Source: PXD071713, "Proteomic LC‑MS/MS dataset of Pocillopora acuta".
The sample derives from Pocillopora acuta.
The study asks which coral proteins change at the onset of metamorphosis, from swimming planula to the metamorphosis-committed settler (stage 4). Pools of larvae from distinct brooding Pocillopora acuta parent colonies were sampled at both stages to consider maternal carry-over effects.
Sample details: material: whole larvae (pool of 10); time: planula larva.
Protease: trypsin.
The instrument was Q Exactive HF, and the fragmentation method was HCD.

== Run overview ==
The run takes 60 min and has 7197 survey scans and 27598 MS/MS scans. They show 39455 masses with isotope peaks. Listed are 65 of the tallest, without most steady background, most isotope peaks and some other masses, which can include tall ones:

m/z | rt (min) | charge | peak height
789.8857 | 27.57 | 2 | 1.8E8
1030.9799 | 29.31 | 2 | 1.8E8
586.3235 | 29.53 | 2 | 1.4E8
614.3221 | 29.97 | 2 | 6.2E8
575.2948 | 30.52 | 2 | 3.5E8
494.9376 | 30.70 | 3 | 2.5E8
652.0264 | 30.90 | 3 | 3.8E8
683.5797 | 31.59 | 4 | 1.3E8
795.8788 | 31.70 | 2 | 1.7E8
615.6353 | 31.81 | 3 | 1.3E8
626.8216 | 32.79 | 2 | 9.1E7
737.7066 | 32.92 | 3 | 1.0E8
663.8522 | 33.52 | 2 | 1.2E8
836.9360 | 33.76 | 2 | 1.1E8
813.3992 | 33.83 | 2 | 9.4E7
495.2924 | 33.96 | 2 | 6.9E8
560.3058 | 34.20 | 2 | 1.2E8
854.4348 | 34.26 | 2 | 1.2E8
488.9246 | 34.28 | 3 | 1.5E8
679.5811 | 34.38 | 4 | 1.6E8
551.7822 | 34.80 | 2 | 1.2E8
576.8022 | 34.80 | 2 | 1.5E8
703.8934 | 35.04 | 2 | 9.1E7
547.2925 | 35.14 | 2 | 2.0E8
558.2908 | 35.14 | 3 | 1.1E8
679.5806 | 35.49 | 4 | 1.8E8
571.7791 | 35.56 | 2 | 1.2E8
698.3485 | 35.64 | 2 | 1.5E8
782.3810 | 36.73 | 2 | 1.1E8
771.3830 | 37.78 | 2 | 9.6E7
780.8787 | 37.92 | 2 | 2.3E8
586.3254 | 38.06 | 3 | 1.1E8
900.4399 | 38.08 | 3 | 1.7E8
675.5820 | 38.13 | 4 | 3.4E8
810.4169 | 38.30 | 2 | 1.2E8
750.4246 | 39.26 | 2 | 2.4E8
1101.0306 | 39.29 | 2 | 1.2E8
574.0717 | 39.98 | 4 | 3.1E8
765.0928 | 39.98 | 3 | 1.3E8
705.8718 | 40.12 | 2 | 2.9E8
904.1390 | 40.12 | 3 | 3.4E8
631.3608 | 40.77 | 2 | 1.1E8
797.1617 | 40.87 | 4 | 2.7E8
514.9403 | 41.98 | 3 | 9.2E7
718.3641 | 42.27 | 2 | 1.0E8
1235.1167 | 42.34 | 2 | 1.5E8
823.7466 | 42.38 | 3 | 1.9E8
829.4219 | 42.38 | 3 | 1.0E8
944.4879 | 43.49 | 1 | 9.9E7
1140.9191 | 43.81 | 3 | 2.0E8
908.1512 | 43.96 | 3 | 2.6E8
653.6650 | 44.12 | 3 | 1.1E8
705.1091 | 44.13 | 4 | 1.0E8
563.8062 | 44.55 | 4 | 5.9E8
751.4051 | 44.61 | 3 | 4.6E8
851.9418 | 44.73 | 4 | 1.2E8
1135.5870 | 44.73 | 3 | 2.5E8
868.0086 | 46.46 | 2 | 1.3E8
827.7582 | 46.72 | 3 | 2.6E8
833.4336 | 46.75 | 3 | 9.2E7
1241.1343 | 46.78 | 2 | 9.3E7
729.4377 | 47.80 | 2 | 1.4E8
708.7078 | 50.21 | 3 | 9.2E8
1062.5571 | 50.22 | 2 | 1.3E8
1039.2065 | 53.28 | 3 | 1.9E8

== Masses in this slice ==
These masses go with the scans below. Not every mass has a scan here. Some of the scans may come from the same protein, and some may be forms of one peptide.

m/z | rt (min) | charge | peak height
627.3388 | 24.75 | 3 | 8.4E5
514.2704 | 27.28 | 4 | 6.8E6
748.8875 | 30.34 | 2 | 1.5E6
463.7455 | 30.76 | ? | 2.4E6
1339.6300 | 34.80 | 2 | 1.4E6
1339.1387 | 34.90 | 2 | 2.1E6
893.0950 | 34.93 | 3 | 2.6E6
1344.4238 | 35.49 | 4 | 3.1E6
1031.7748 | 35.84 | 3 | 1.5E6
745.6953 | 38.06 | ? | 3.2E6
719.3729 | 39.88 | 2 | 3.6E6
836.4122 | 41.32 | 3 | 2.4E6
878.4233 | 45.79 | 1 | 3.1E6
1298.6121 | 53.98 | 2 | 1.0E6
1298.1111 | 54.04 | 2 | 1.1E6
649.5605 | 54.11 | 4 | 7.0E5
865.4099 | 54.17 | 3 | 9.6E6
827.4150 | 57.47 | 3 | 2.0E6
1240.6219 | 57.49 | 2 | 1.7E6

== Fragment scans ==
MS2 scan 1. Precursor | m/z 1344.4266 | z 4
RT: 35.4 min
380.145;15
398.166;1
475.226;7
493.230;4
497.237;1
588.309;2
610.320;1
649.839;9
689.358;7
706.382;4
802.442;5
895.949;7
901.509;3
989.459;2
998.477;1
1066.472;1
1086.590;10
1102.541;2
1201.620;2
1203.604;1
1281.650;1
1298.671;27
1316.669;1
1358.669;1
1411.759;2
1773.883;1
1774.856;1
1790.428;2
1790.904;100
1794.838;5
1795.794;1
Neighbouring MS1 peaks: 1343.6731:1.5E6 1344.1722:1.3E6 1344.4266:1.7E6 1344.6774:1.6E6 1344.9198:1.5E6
Fragment annotation: -
Best match: no confident match

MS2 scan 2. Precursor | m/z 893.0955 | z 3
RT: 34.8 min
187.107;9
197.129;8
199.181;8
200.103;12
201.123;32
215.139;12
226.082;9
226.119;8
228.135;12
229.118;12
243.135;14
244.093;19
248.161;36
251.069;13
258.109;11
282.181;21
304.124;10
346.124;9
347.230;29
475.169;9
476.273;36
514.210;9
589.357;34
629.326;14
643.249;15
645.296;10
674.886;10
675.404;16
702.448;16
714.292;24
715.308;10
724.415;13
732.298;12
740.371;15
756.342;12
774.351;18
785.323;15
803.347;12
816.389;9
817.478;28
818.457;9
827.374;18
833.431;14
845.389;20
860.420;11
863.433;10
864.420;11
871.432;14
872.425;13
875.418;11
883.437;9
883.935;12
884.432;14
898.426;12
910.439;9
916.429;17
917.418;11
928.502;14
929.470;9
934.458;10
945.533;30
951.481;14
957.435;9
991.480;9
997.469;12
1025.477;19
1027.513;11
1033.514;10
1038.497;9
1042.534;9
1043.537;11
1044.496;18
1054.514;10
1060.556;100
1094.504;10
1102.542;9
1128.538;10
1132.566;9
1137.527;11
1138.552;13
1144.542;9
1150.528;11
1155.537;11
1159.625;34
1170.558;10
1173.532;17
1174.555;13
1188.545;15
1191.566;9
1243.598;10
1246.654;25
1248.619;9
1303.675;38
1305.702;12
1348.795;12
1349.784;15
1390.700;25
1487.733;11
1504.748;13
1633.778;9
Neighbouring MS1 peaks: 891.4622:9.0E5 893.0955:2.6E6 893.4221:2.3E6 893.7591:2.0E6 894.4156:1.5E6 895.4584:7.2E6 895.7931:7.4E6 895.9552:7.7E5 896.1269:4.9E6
Fragment annotation:
internal SV: 187.107
internal AQ: 200.103
b2: 201.123
internal LE-CO: 215.139
internal EN-H2O: 226.082
internal DI: 229.118
internal LE: 243.135
internal EN: 244.093
y2: 248.161
internal QE: 258.109
b3-H2O: 282.181
internal TDE: 346.124
y3: 347.230
internal TDEE: 475.169
y4: 476.273
y5: 589.357
y6: 702.448
b7-H2O: 756.342
b7: 774.351
y7: 817.478
b8-H2O: 827.374
b8: 845.389
y16-H2O 2+: 872.425
b9-H2O: 898.426
b9: 916.429
y8-NH3: 928.502
y8: 945.533
y9-H2O: 1042.534
y9-NH3: 1043.537
b10: 1044.496
y9: 1060.556
y10: 1159.625
b11: 1173.532
y11: 1246.654
y12: 1303.675
y13: 1390.700
y14-NH3: 1487.733
y14: 1504.748
y15: 1633.778
Best match: ISVTDEEAAQENSGSVDQDILEVTK
Confidence: near certain, 99%
Not ruled out: none close
Source protein: E1 ubiquitin-activating enzyme (pdam_00019099, A0A3M6UQS3, Pocillopora damicornis)

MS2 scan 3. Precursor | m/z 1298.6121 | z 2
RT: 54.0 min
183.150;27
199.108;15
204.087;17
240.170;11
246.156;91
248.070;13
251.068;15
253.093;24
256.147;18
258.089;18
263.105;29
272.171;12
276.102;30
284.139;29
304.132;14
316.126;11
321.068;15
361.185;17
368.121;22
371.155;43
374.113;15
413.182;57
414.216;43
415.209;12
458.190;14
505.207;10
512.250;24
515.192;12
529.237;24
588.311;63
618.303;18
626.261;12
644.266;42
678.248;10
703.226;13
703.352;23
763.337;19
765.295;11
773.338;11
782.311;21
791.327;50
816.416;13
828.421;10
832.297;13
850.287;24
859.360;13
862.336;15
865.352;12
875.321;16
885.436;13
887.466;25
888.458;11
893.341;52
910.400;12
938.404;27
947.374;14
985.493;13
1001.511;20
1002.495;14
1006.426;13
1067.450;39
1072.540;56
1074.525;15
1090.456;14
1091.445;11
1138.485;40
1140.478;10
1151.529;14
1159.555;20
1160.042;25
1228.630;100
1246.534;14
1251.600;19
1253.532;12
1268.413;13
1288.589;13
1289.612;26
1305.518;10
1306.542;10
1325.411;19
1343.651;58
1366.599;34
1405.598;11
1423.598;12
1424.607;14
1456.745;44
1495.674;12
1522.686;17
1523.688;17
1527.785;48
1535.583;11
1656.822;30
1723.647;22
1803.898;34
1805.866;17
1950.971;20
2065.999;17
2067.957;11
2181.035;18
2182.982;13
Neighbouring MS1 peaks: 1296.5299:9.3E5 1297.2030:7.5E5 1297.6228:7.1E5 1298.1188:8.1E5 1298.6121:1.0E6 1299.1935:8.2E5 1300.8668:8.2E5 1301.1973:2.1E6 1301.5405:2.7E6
Fragment annotation:
y2: 246.156
internal HD: 253.093
internal DF: 263.105
y3: 361.185
internal HDD: 368.121
b3: 414.216
internal DNID: 458.190
internal HDDF: 515.192
b4: 529.237
y5: 588.311
b5-H2O: 626.261
b5: 644.266
b6-H2O: 773.338
b6: 791.327
y7: 816.416
y8: 887.466
b7: 938.404
y9: 1001.511
b8: 1067.450
y10: 1072.540
b9: 1138.485
y21 2+: 1159.555
y12: 1228.630
precursor-H2O 2+: 1288.589
y13: 1343.651
b11: 1366.599
b12-H2O: 1405.598
b12: 1423.598
b12 M+1: 1424.607
y14: 1456.745
b13: 1522.686
b13 M+1: 1523.688
y15: 1527.785
y16: 1656.822
y17: 1803.898
y18: 1950.971
y19: 2065.999
y20: 2181.035
Best match: IYHDDFFEALDGVANALDNIDAR at M+2
Confidence: near certain, 99%
Not ruled out: none close
Source protein: E1 ubiquitin-activating enzyme (pdam_00019099, A0A3M6UQS3, Pocillopora damicornis)

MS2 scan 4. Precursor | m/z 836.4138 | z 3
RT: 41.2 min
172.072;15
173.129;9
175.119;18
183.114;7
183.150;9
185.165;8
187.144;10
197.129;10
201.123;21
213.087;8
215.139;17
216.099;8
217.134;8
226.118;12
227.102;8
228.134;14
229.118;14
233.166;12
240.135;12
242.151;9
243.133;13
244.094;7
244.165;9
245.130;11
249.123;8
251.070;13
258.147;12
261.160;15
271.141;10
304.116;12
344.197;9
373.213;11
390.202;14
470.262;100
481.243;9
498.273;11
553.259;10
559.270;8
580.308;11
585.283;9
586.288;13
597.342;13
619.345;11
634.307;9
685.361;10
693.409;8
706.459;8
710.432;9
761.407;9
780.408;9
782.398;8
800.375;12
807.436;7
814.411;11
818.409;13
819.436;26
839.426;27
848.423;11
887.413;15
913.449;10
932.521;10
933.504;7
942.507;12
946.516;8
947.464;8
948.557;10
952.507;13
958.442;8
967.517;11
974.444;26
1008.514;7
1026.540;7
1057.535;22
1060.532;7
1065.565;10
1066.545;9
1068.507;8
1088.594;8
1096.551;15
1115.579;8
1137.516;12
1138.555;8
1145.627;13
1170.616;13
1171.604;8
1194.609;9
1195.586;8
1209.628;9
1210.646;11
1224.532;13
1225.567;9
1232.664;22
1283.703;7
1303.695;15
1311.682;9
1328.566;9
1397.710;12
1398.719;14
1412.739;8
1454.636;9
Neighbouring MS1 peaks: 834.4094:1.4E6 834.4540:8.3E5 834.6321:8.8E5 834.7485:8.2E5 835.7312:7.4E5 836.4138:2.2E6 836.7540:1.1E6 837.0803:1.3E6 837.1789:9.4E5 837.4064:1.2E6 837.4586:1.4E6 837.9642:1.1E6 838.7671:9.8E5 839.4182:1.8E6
Fragment annotation:
b2: 172.072
y2-H2O: 258.147
b3: 271.141
internal PFV: 344.197
y3: 373.213
y4: 470.262
b5-NH3: 481.243
b5: 498.273
b6-NH3: 580.308
y5: 585.283
b6: 597.342
b7: 710.432
y7: 800.375
y8: 887.413
y9: 974.444
y10: 1137.516
y11: 1224.532
b12: 1283.703
y13: 1454.636
Best match: GNVQVVLPFVTESYSSSQDPPEK
Confidence: near certain, 99%
Not ruled out: none close
Source protein: E1 ubiquitin-activating enzyme (pdam_00019099, A0A3M6UQS3, Pocillopora damicornis)

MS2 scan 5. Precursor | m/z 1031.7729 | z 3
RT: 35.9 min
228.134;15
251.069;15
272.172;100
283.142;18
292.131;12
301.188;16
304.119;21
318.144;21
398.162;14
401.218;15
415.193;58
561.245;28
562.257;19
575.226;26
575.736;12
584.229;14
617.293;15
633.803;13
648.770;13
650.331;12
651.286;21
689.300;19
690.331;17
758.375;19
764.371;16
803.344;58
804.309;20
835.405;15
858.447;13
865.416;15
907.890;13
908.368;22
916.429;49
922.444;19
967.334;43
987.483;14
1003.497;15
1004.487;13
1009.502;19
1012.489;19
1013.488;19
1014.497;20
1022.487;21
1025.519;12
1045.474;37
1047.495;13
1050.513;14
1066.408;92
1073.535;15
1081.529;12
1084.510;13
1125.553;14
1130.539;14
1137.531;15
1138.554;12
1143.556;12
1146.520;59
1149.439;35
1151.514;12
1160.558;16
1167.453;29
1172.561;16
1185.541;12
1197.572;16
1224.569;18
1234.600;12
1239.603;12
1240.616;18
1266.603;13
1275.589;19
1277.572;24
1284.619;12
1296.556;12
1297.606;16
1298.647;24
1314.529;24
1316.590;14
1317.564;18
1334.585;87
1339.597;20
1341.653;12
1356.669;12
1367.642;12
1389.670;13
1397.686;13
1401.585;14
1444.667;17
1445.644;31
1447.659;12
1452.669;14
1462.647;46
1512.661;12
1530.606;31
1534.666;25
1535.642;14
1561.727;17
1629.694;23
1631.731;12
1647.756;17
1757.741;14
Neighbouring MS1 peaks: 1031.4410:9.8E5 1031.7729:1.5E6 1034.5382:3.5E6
Fragment annotation:
internal VQ: 228.134
y2: 272.172
y3: 401.218
y4: 561.245
b10-H2O 2+: 575.226
b10 2+: 584.229
b11-H2O 2+: 648.770
y5: 689.300
y6: 803.344
b16 2+: 907.890
y7: 916.429
b8: 967.334
y8: 1045.474
b9: 1066.408
y9: 1146.520
b10-H2O: 1149.439
b10: 1167.453
y10: 1277.572
b11: 1314.529
y11-H2O: 1316.590
y11-NH3: 1317.564
y11: 1334.585
b12: 1401.585
y12-NH3: 1445.644
y12: 1462.647
b13: 1530.606
y13: 1561.727
b14: 1629.694
b15: 1757.741
Best match: HGYESDDYVTFSEVQGMTELNQC(+57.02)EPR at M+2
Confidence: near certain, 99%
Not ruled out: none close
Source protein: E1 ubiquitin-activating enzyme (pdam_00019099, A0A3M6UQS3, Pocillopora damicornis)

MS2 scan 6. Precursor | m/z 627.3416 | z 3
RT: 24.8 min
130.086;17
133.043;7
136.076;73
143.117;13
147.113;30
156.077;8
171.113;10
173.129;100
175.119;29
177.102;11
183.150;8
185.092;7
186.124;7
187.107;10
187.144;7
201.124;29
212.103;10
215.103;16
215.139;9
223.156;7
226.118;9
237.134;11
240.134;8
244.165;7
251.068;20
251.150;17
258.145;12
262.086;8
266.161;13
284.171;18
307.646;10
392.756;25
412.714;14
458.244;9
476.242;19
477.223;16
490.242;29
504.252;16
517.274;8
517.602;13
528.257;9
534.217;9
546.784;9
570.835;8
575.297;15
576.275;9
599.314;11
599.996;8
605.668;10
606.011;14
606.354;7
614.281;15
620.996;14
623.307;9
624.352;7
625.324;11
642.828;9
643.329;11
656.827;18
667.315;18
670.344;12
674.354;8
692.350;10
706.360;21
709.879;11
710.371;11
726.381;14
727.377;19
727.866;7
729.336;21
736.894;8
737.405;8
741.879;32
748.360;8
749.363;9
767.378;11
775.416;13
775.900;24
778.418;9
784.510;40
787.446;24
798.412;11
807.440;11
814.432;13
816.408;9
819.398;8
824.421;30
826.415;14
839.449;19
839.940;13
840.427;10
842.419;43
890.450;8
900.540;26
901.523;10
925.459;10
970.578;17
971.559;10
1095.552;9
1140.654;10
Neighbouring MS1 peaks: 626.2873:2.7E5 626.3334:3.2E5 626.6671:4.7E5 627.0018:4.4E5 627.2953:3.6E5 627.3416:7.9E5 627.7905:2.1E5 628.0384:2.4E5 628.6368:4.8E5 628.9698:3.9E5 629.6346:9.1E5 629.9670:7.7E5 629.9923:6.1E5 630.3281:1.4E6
Fragment annotation:
y1-NH3: 130.086
imm Y: 136.076
y1: 147.113
y2-H2O: 266.161
y2: 284.171
b8 2+: 490.242
b9 2+: 546.784
b10 2+: 575.297
precursor-CH4SO 3+: 605.668
precursor-H2O 3+: 620.996
b11 2+: 656.827
b12 2+: 706.360
b6: 729.336
b13 2+: 741.879
b7-CH4SO: 778.418
y7: 787.446
b7: 842.419
Best match: M(+15.99)ERPAQLHLGYVALHK at M+1
Confidence: very likely, 90%
Not ruled out: MERP(+15.99)AQLHLGYVALHK at M+1 - long shot, 5%
Source protein: a variant or close relative of E1 ubiquitin-activating enzyme (pdam_00019099, A0A3M6UQS3, Pocillopora damicornis)

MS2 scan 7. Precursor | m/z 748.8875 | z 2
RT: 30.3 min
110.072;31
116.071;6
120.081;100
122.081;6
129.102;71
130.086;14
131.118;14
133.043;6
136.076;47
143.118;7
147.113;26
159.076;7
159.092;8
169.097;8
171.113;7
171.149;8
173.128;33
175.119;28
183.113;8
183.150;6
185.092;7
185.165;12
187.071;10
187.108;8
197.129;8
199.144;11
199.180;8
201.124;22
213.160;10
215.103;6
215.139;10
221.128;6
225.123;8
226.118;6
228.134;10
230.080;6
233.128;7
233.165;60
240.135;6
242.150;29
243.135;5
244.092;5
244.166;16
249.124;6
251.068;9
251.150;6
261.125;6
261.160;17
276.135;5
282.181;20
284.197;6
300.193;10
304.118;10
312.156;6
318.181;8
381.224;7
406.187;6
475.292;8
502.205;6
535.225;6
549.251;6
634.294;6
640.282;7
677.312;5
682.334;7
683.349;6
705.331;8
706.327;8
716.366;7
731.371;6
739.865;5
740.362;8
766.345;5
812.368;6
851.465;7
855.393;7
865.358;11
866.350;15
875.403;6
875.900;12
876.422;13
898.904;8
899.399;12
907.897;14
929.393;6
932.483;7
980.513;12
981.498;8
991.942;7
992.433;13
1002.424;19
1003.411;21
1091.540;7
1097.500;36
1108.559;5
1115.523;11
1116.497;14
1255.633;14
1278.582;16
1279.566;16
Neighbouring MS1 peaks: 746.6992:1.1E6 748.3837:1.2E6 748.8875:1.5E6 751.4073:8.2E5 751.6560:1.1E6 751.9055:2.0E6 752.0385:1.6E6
Fragment annotation:
imm F: 120.081
y1-H2O: 129.102
y1-NH3: 130.086
imm Y: 136.076
y1: 147.113
b2-NH3: 225.123
b2: 242.150
y4: 475.292
y11-H2O 2+: 683.349
y7: 851.465
y8: 980.513
y9-NH3: 1091.540
y9: 1108.559
y10: 1255.633
Best match: LQFQENYVNTIK
Confidence: near certain, 99%
Not ruled out: none close
Source protein: E1 ubiquitin-activating enzyme (pdam_00019099, A0A3M6UQS3, Pocillopora damicornis)
Probable co-eluting peptide: FLGESSGSTVYLHC(+57.02)AVEAC(+57.02)R (3+, m/z 748.34): y1 175.119, b2 261.160, b3 318.181, y3 406.187, y5 634.294, y6 705.331, y8 1002.424

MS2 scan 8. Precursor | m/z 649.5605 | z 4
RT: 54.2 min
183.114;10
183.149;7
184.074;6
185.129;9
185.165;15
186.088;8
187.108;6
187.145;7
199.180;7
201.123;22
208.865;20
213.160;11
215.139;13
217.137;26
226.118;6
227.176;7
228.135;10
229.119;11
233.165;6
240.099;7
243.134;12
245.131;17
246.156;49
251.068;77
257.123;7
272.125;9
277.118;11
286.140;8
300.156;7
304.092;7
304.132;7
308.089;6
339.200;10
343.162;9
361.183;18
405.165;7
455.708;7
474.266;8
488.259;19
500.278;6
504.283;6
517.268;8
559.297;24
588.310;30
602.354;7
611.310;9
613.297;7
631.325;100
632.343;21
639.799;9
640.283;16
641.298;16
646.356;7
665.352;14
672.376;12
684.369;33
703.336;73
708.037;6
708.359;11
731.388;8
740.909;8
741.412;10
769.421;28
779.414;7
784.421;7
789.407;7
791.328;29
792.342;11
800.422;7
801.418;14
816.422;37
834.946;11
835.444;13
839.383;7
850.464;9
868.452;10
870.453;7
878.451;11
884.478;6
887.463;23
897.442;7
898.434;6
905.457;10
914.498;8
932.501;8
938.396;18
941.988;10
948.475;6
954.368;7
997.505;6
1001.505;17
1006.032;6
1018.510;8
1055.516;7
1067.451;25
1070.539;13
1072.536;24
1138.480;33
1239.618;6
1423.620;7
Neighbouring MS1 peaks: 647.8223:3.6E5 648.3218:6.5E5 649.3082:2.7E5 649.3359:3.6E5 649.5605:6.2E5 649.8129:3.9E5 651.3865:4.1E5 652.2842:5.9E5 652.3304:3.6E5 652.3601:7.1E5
Fragment annotation:
internal GVA: 228.135
y2: 246.156
internal ANA: 257.123
internal DGV: 272.125
y5-NH3 2+: 286.140
internal ALD: 300.156
y6-H2O 2+: 343.162
y3: 361.183
y4: 474.266
y5: 588.310
y6: 703.336
b6: 791.328
y7: 816.422
y8: 887.463
b7: 938.396
y9: 1001.505
y10-NH3: 1055.516
b8: 1067.451
y10: 1072.536
b9: 1138.480
b12: 1423.620
Best match: IYHDDFFEALDGVANALDNIDAR at M+1
Confidence: near certain, 99%
Not ruled out: none close
Source protein: E1 ubiquitin-activating enzyme (pdam_00019099, A0A3M6UQS3, Pocillopora damicornis)

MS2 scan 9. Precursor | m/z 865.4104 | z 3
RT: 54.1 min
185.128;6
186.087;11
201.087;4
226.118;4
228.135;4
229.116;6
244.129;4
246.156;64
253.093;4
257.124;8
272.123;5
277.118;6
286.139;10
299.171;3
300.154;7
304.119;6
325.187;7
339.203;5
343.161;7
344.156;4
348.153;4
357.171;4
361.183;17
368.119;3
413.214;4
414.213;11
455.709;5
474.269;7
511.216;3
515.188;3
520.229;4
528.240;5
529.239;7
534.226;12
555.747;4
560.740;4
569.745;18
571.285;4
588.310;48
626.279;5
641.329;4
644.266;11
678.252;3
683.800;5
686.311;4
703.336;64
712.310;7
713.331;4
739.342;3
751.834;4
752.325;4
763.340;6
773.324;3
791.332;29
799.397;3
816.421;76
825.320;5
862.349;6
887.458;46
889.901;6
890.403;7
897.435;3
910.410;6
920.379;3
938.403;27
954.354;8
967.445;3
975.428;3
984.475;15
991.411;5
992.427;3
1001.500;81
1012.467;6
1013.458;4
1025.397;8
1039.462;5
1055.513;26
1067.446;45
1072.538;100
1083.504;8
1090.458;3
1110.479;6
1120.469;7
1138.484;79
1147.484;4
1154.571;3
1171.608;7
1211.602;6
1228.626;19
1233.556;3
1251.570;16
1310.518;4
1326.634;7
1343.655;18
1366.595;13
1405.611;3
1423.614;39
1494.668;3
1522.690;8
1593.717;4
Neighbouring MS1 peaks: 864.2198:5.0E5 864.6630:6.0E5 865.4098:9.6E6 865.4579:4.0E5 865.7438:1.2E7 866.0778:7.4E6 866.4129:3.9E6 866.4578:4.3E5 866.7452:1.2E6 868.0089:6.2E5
Fragment annotation:
internal AL: 185.128
internal AN: 186.087
internal EA: 201.087
internal NI: 228.135
y2: 246.156
internal HD: 253.093
internal ANA: 257.124
internal DGV: 272.123
internal FE: 277.118
internal LDG: 286.139
internal NAL: 299.171
internal ALD: 300.154
internal LDN: 343.161
y3-NH3: 344.156
internal FEA: 348.153
y3: 361.183
internal HDD: 368.119
b3: 414.213
y4: 474.269
internal HDDF: 515.188
b4: 529.239
b8 2+: 534.226
b9-H2O 2+: 560.740
b9 2+: 569.745
y5-NH3: 571.285
y5: 588.310
b5: 644.266
b11 2+: 683.800
y6-NH3: 686.311
y6: 703.336
b12 2+: 712.310
a6: 763.340
b6-H2O: 773.324
b6: 791.332
y7-NH3: 799.397
y7: 816.421
y8: 887.458
b16 2+: 889.901
b16 2+ M+1: 890.403
a7: 910.410
b7: 938.403
y9-NH3: 984.475
y9: 1001.500
y10-NH3: 1055.513
b8: 1067.446
y10: 1072.538
b9-H2O: 1120.469
b9: 1138.484
y11-NH3: 1154.571
y11: 1171.608
y12-NH3: 1211.602
y12: 1228.626
b10-H2O: 1233.556
b10: 1251.570
y13-NH3: 1326.634
y13: 1343.655
b11: 1366.595
b12-H2O: 1405.611
b12: 1423.614
b13: 1522.690
b14: 1593.717
Best match: IYHDDFFEALDGVANALDNIDAR
Confidence: near certain, 99%
Not ruled out: none close
Source protein: E1 ubiquitin-activating enzyme (pdam_00019099, A0A3M6UQS3, Pocillopora damicornis)

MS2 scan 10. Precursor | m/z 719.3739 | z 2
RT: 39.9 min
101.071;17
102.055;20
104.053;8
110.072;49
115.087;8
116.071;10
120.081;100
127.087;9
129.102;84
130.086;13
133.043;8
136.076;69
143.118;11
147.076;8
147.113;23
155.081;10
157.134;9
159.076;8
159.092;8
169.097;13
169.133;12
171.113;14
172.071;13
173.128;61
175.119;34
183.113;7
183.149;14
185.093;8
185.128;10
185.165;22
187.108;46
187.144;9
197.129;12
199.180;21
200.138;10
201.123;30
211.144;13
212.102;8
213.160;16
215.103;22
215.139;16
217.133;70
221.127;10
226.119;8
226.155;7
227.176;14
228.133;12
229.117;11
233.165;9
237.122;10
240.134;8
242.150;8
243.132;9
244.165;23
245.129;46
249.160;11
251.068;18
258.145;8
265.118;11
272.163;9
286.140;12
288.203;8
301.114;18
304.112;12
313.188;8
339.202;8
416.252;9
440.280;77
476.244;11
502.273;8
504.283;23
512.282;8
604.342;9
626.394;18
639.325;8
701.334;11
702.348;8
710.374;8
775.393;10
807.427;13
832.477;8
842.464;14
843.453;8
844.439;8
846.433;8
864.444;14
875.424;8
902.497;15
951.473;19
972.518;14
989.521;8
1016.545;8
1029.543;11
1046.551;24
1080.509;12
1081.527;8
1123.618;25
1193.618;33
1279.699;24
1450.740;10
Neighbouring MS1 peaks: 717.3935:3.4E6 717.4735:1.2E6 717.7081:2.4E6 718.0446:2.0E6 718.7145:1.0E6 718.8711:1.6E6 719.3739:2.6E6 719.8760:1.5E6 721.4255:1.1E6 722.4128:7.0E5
Fragment annotation:
imm E: 102.055
imm F: 120.081
y1-H2O: 129.102
y1-NH3: 130.086
y1: 147.113
a2: 217.133
y2-H2O: 226.155
y2: 244.165
b2: 245.129
y4: 416.252
y6: 626.394
precursor-H2O 2+: 710.374
y8: 842.464
y9: 989.521
y10: 1046.551
y11: 1193.618
Best match: PFFGFSEPITAPK
Confidence: near certain, 99%
Not ruled out: none close
Source protein: E1 ubiquitin-activating enzyme (pdam_00019099, A0A3M6UQS3, Pocillopora damicornis)

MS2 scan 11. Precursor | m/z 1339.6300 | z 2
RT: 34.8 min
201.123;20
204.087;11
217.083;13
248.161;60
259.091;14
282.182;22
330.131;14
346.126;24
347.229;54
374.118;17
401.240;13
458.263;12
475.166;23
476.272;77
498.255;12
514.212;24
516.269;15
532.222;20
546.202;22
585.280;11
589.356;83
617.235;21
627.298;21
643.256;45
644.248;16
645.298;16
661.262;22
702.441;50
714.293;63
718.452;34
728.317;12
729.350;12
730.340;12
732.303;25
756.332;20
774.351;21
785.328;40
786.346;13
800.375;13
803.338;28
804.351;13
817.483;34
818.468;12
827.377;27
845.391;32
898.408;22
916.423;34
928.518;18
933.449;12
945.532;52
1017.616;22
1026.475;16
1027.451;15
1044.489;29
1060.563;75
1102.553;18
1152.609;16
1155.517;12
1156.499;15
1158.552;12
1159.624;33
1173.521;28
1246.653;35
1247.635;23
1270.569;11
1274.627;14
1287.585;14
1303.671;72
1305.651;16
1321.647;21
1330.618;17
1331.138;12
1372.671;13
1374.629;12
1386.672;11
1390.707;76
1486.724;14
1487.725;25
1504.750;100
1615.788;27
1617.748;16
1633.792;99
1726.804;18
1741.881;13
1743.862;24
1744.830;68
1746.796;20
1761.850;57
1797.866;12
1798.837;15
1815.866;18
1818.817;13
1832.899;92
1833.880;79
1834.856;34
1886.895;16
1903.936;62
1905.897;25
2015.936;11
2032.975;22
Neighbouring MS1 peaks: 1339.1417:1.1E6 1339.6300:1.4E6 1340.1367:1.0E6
Fragment annotation:
b2: 201.123
internal TD: 217.083
y2: 248.161
internal EE: 259.091
b3-H2O: 282.182
internal EEA: 330.131
internal TDE: 346.126
y3: 347.229
internal DEE: 374.118
b4: 401.240
y4-H2O: 458.263
internal TDEE: 475.166
y4: 476.272
b5-H2O: 498.255
b5: 516.269
y5: 589.356
b6-H2O: 627.298
y6: 702.441
b7-H2O: 756.332
b7: 774.351
b8-H2O: 827.377
b8: 845.391
b9-H2O: 898.408
b9: 916.423
y8: 945.532
b10-H2O: 1026.475
b10-NH3: 1027.451
b10: 1044.489
y9: 1060.563
b11-H2O: 1155.517
b11-NH3: 1156.499
y10: 1159.624
b11: 1173.521
y11: 1246.653
b12: 1287.585
y12: 1303.671
precursor-NH3 2+: 1330.618
y13: 1390.707
y14-H2O: 1486.724
y14-NH3: 1487.725
y14: 1504.750
y15-H2O: 1615.788
b16: 1617.748
y15: 1633.792
y16-H2O: 1743.862
y16-NH3: 1744.830
y16: 1761.850
y17-NH3: 1815.866
y17: 1832.899
y18-NH3: 1886.895
y18: 1903.936
y19-NH3: 2015.936
y19: 2032.975
Best match: ISVTDEEAAQENSGSVDQDILEVTK at M+1
Confidence: near certain, 99%
Not ruled out: none close
Source protein: E1 ubiquitin-activating enzyme (pdam_00019099, A0A3M6UQS3, Pocillopora damicornis)

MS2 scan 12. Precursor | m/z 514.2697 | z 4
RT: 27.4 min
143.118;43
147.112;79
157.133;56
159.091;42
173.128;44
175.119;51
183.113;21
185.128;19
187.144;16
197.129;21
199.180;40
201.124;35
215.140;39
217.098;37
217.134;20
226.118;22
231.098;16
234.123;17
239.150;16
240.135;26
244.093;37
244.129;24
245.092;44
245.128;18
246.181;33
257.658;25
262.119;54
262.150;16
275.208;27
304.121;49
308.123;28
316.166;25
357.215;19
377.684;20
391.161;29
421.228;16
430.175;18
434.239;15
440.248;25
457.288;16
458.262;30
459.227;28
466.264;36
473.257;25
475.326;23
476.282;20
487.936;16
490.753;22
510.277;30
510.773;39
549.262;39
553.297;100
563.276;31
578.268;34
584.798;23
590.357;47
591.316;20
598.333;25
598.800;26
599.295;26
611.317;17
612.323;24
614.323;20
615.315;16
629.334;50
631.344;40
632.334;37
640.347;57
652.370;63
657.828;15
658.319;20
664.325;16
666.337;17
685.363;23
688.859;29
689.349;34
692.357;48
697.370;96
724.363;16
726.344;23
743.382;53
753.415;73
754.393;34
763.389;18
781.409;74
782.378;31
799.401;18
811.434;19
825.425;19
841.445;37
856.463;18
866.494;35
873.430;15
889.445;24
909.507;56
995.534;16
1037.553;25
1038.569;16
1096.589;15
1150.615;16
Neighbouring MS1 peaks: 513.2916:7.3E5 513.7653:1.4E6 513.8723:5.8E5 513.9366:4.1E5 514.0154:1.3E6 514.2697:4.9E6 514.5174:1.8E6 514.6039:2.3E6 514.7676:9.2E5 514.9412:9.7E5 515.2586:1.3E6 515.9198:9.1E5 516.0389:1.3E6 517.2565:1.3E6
Fragment annotation:
y1: 147.112
y2: 275.208
b4-H2O: 440.248
b4: 458.262
y4: 475.326
y5: 590.357
y6: 753.415
y7: 866.494
y8: 995.534
y9: 1096.589
y10-NH3: 1150.615
Best match: TDKLPGM(+15.99)QATEIYDSIKK
Confidence: very likely, 90%
Not ruled out: none close
Source protein: E1 ubiquitin-activating enzyme (pdam_00019099, A0A3M6UQS3, Pocillopora damicornis)

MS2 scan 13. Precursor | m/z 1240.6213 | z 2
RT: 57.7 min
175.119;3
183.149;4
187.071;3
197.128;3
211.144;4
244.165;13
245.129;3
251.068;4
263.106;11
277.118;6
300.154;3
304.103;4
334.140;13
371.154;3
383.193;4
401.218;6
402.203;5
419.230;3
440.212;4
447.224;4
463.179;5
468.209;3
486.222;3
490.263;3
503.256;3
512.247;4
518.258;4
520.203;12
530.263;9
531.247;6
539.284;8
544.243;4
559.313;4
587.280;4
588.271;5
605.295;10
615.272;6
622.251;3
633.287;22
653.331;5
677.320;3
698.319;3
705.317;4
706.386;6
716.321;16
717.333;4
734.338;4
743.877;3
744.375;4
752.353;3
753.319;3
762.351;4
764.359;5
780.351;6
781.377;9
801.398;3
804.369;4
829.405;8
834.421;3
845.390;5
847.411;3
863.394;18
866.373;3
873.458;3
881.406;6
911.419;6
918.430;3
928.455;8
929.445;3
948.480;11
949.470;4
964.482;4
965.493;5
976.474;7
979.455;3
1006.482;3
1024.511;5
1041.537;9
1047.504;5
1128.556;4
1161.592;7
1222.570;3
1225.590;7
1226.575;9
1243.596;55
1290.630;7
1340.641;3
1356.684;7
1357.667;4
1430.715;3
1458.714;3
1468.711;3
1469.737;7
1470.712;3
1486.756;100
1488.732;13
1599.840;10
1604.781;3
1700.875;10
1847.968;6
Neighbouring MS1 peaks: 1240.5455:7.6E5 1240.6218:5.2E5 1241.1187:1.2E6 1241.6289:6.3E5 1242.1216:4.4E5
Fragment annotation:
internal IP-CO: 183.149
b2: 187.071
internal PV: 197.128
internal IP: 211.144
y2: 244.165
internal FE: 277.118
internal EGL: 300.154
b3: 334.140
internal GLFT: 419.230
internal PVEN: 440.212
internal FEGL: 447.224
b4: 463.179
b5: 520.203
internal PVENV: 539.284
y5: 559.313
a6: 605.295
b6-H2O: 615.272
b6: 633.287
y6: 706.386
y13 2+: 743.877
y13 2+ M+1: 744.375
b7-H2O: 762.351
b7: 780.351
b8-H2O: 863.394
b8: 881.406
y8: 948.480
b9-H2O: 976.474
y10: 1161.592
y11: 1290.630
y13-NH3: 1469.737
y13: 1486.756
y14: 1599.840
y15: 1700.875
y16: 1847.968
Best match: DAFEGLFTIPVENVNQFLSDPK
Confidence: near certain, 99%
Not ruled out: none close
Source protein: E1 ubiquitin-activating enzyme (pdam_00019099, A0A3M6UQS3, Pocillopora damicornis)

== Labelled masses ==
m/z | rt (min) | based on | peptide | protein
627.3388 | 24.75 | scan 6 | M(+15.99)ERPAQLHLGYVALHK at M+1 (site uncertain) | a variant or close relative of E1 ubiquitin-activating enzyme (A0A3M6UQS3)
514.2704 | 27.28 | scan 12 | TDKLPGM(+15.99)QATEIYDSIKK | E1 ubiquitin-activating enzyme (A0A3M6UQS3)
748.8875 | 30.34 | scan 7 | LQFQENYVNTIK | E1 ubiquitin-activating enzyme (A0A3M6UQS3)
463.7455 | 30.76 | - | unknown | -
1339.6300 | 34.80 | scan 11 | ISVTDEEAAQENSGSVDQDILEVTK at M+1 | E1 ubiquitin-activating enzyme (A0A3M6UQS3)
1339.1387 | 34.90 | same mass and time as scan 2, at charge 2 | ISVTDEEAAQENSGSVDQDILEVTK | E1 ubiquitin-activating enzyme (A0A3M6UQS3)
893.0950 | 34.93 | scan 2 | ISVTDEEAAQENSGSVDQDILEVTK | E1 ubiquitin-activating enzyme (A0A3M6UQS3)
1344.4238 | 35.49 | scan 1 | unknown | -
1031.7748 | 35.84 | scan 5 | HGYESDDYVTFSEVQGMTELNQC(+57.02)EPR at M+2 | E1 ubiquitin-activating enzyme (A0A3M6UQS3)
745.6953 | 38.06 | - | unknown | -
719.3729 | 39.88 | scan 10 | PFFGFSEPITAPK | E1 ubiquitin-activating enzyme (A0A3M6UQS3)
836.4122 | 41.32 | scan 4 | GNVQVVLPFVTESYSSSQDPPEK | E1 ubiquitin-activating enzyme (A0A3M6UQS3)
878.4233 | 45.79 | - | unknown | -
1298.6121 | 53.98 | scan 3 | IYHDDFFEALDGVANALDNIDAR at M+2 | E1 ubiquitin-activating enzyme (A0A3M6UQS3)
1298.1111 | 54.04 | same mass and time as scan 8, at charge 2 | IYHDDFFEALDGVANALDNIDAR at M+1 | E1 ubiquitin-activating enzyme (A0A3M6UQS3)
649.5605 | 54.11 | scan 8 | IYHDDFFEALDGVANALDNIDAR at M+1 | E1 ubiquitin-activating enzyme (A0A3M6UQS3)
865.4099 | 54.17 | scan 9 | IYHDDFFEALDGVANALDNIDAR | E1 ubiquitin-activating enzyme (A0A3M6UQS3)
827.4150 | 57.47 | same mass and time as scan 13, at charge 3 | DAFEGLFTIPVENVNQFLSDPK | E1 ubiquitin-activating enzyme (A0A3M6UQS3)
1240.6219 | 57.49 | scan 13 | DAFEGLFTIPVENVNQFLSDPK | E1 ubiquitin-activating enzyme (A0A3M6UQS3)

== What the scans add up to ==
- Scans 2, 3, 4, 5, 6, 7, 8, 9, 10, 11, 12 and 13: 9 peptides of E1 ubiquitin-activating enzyme (pdam_00019099, A0A3M6UQS3, Pocillopora damicornis) or of its close relatives.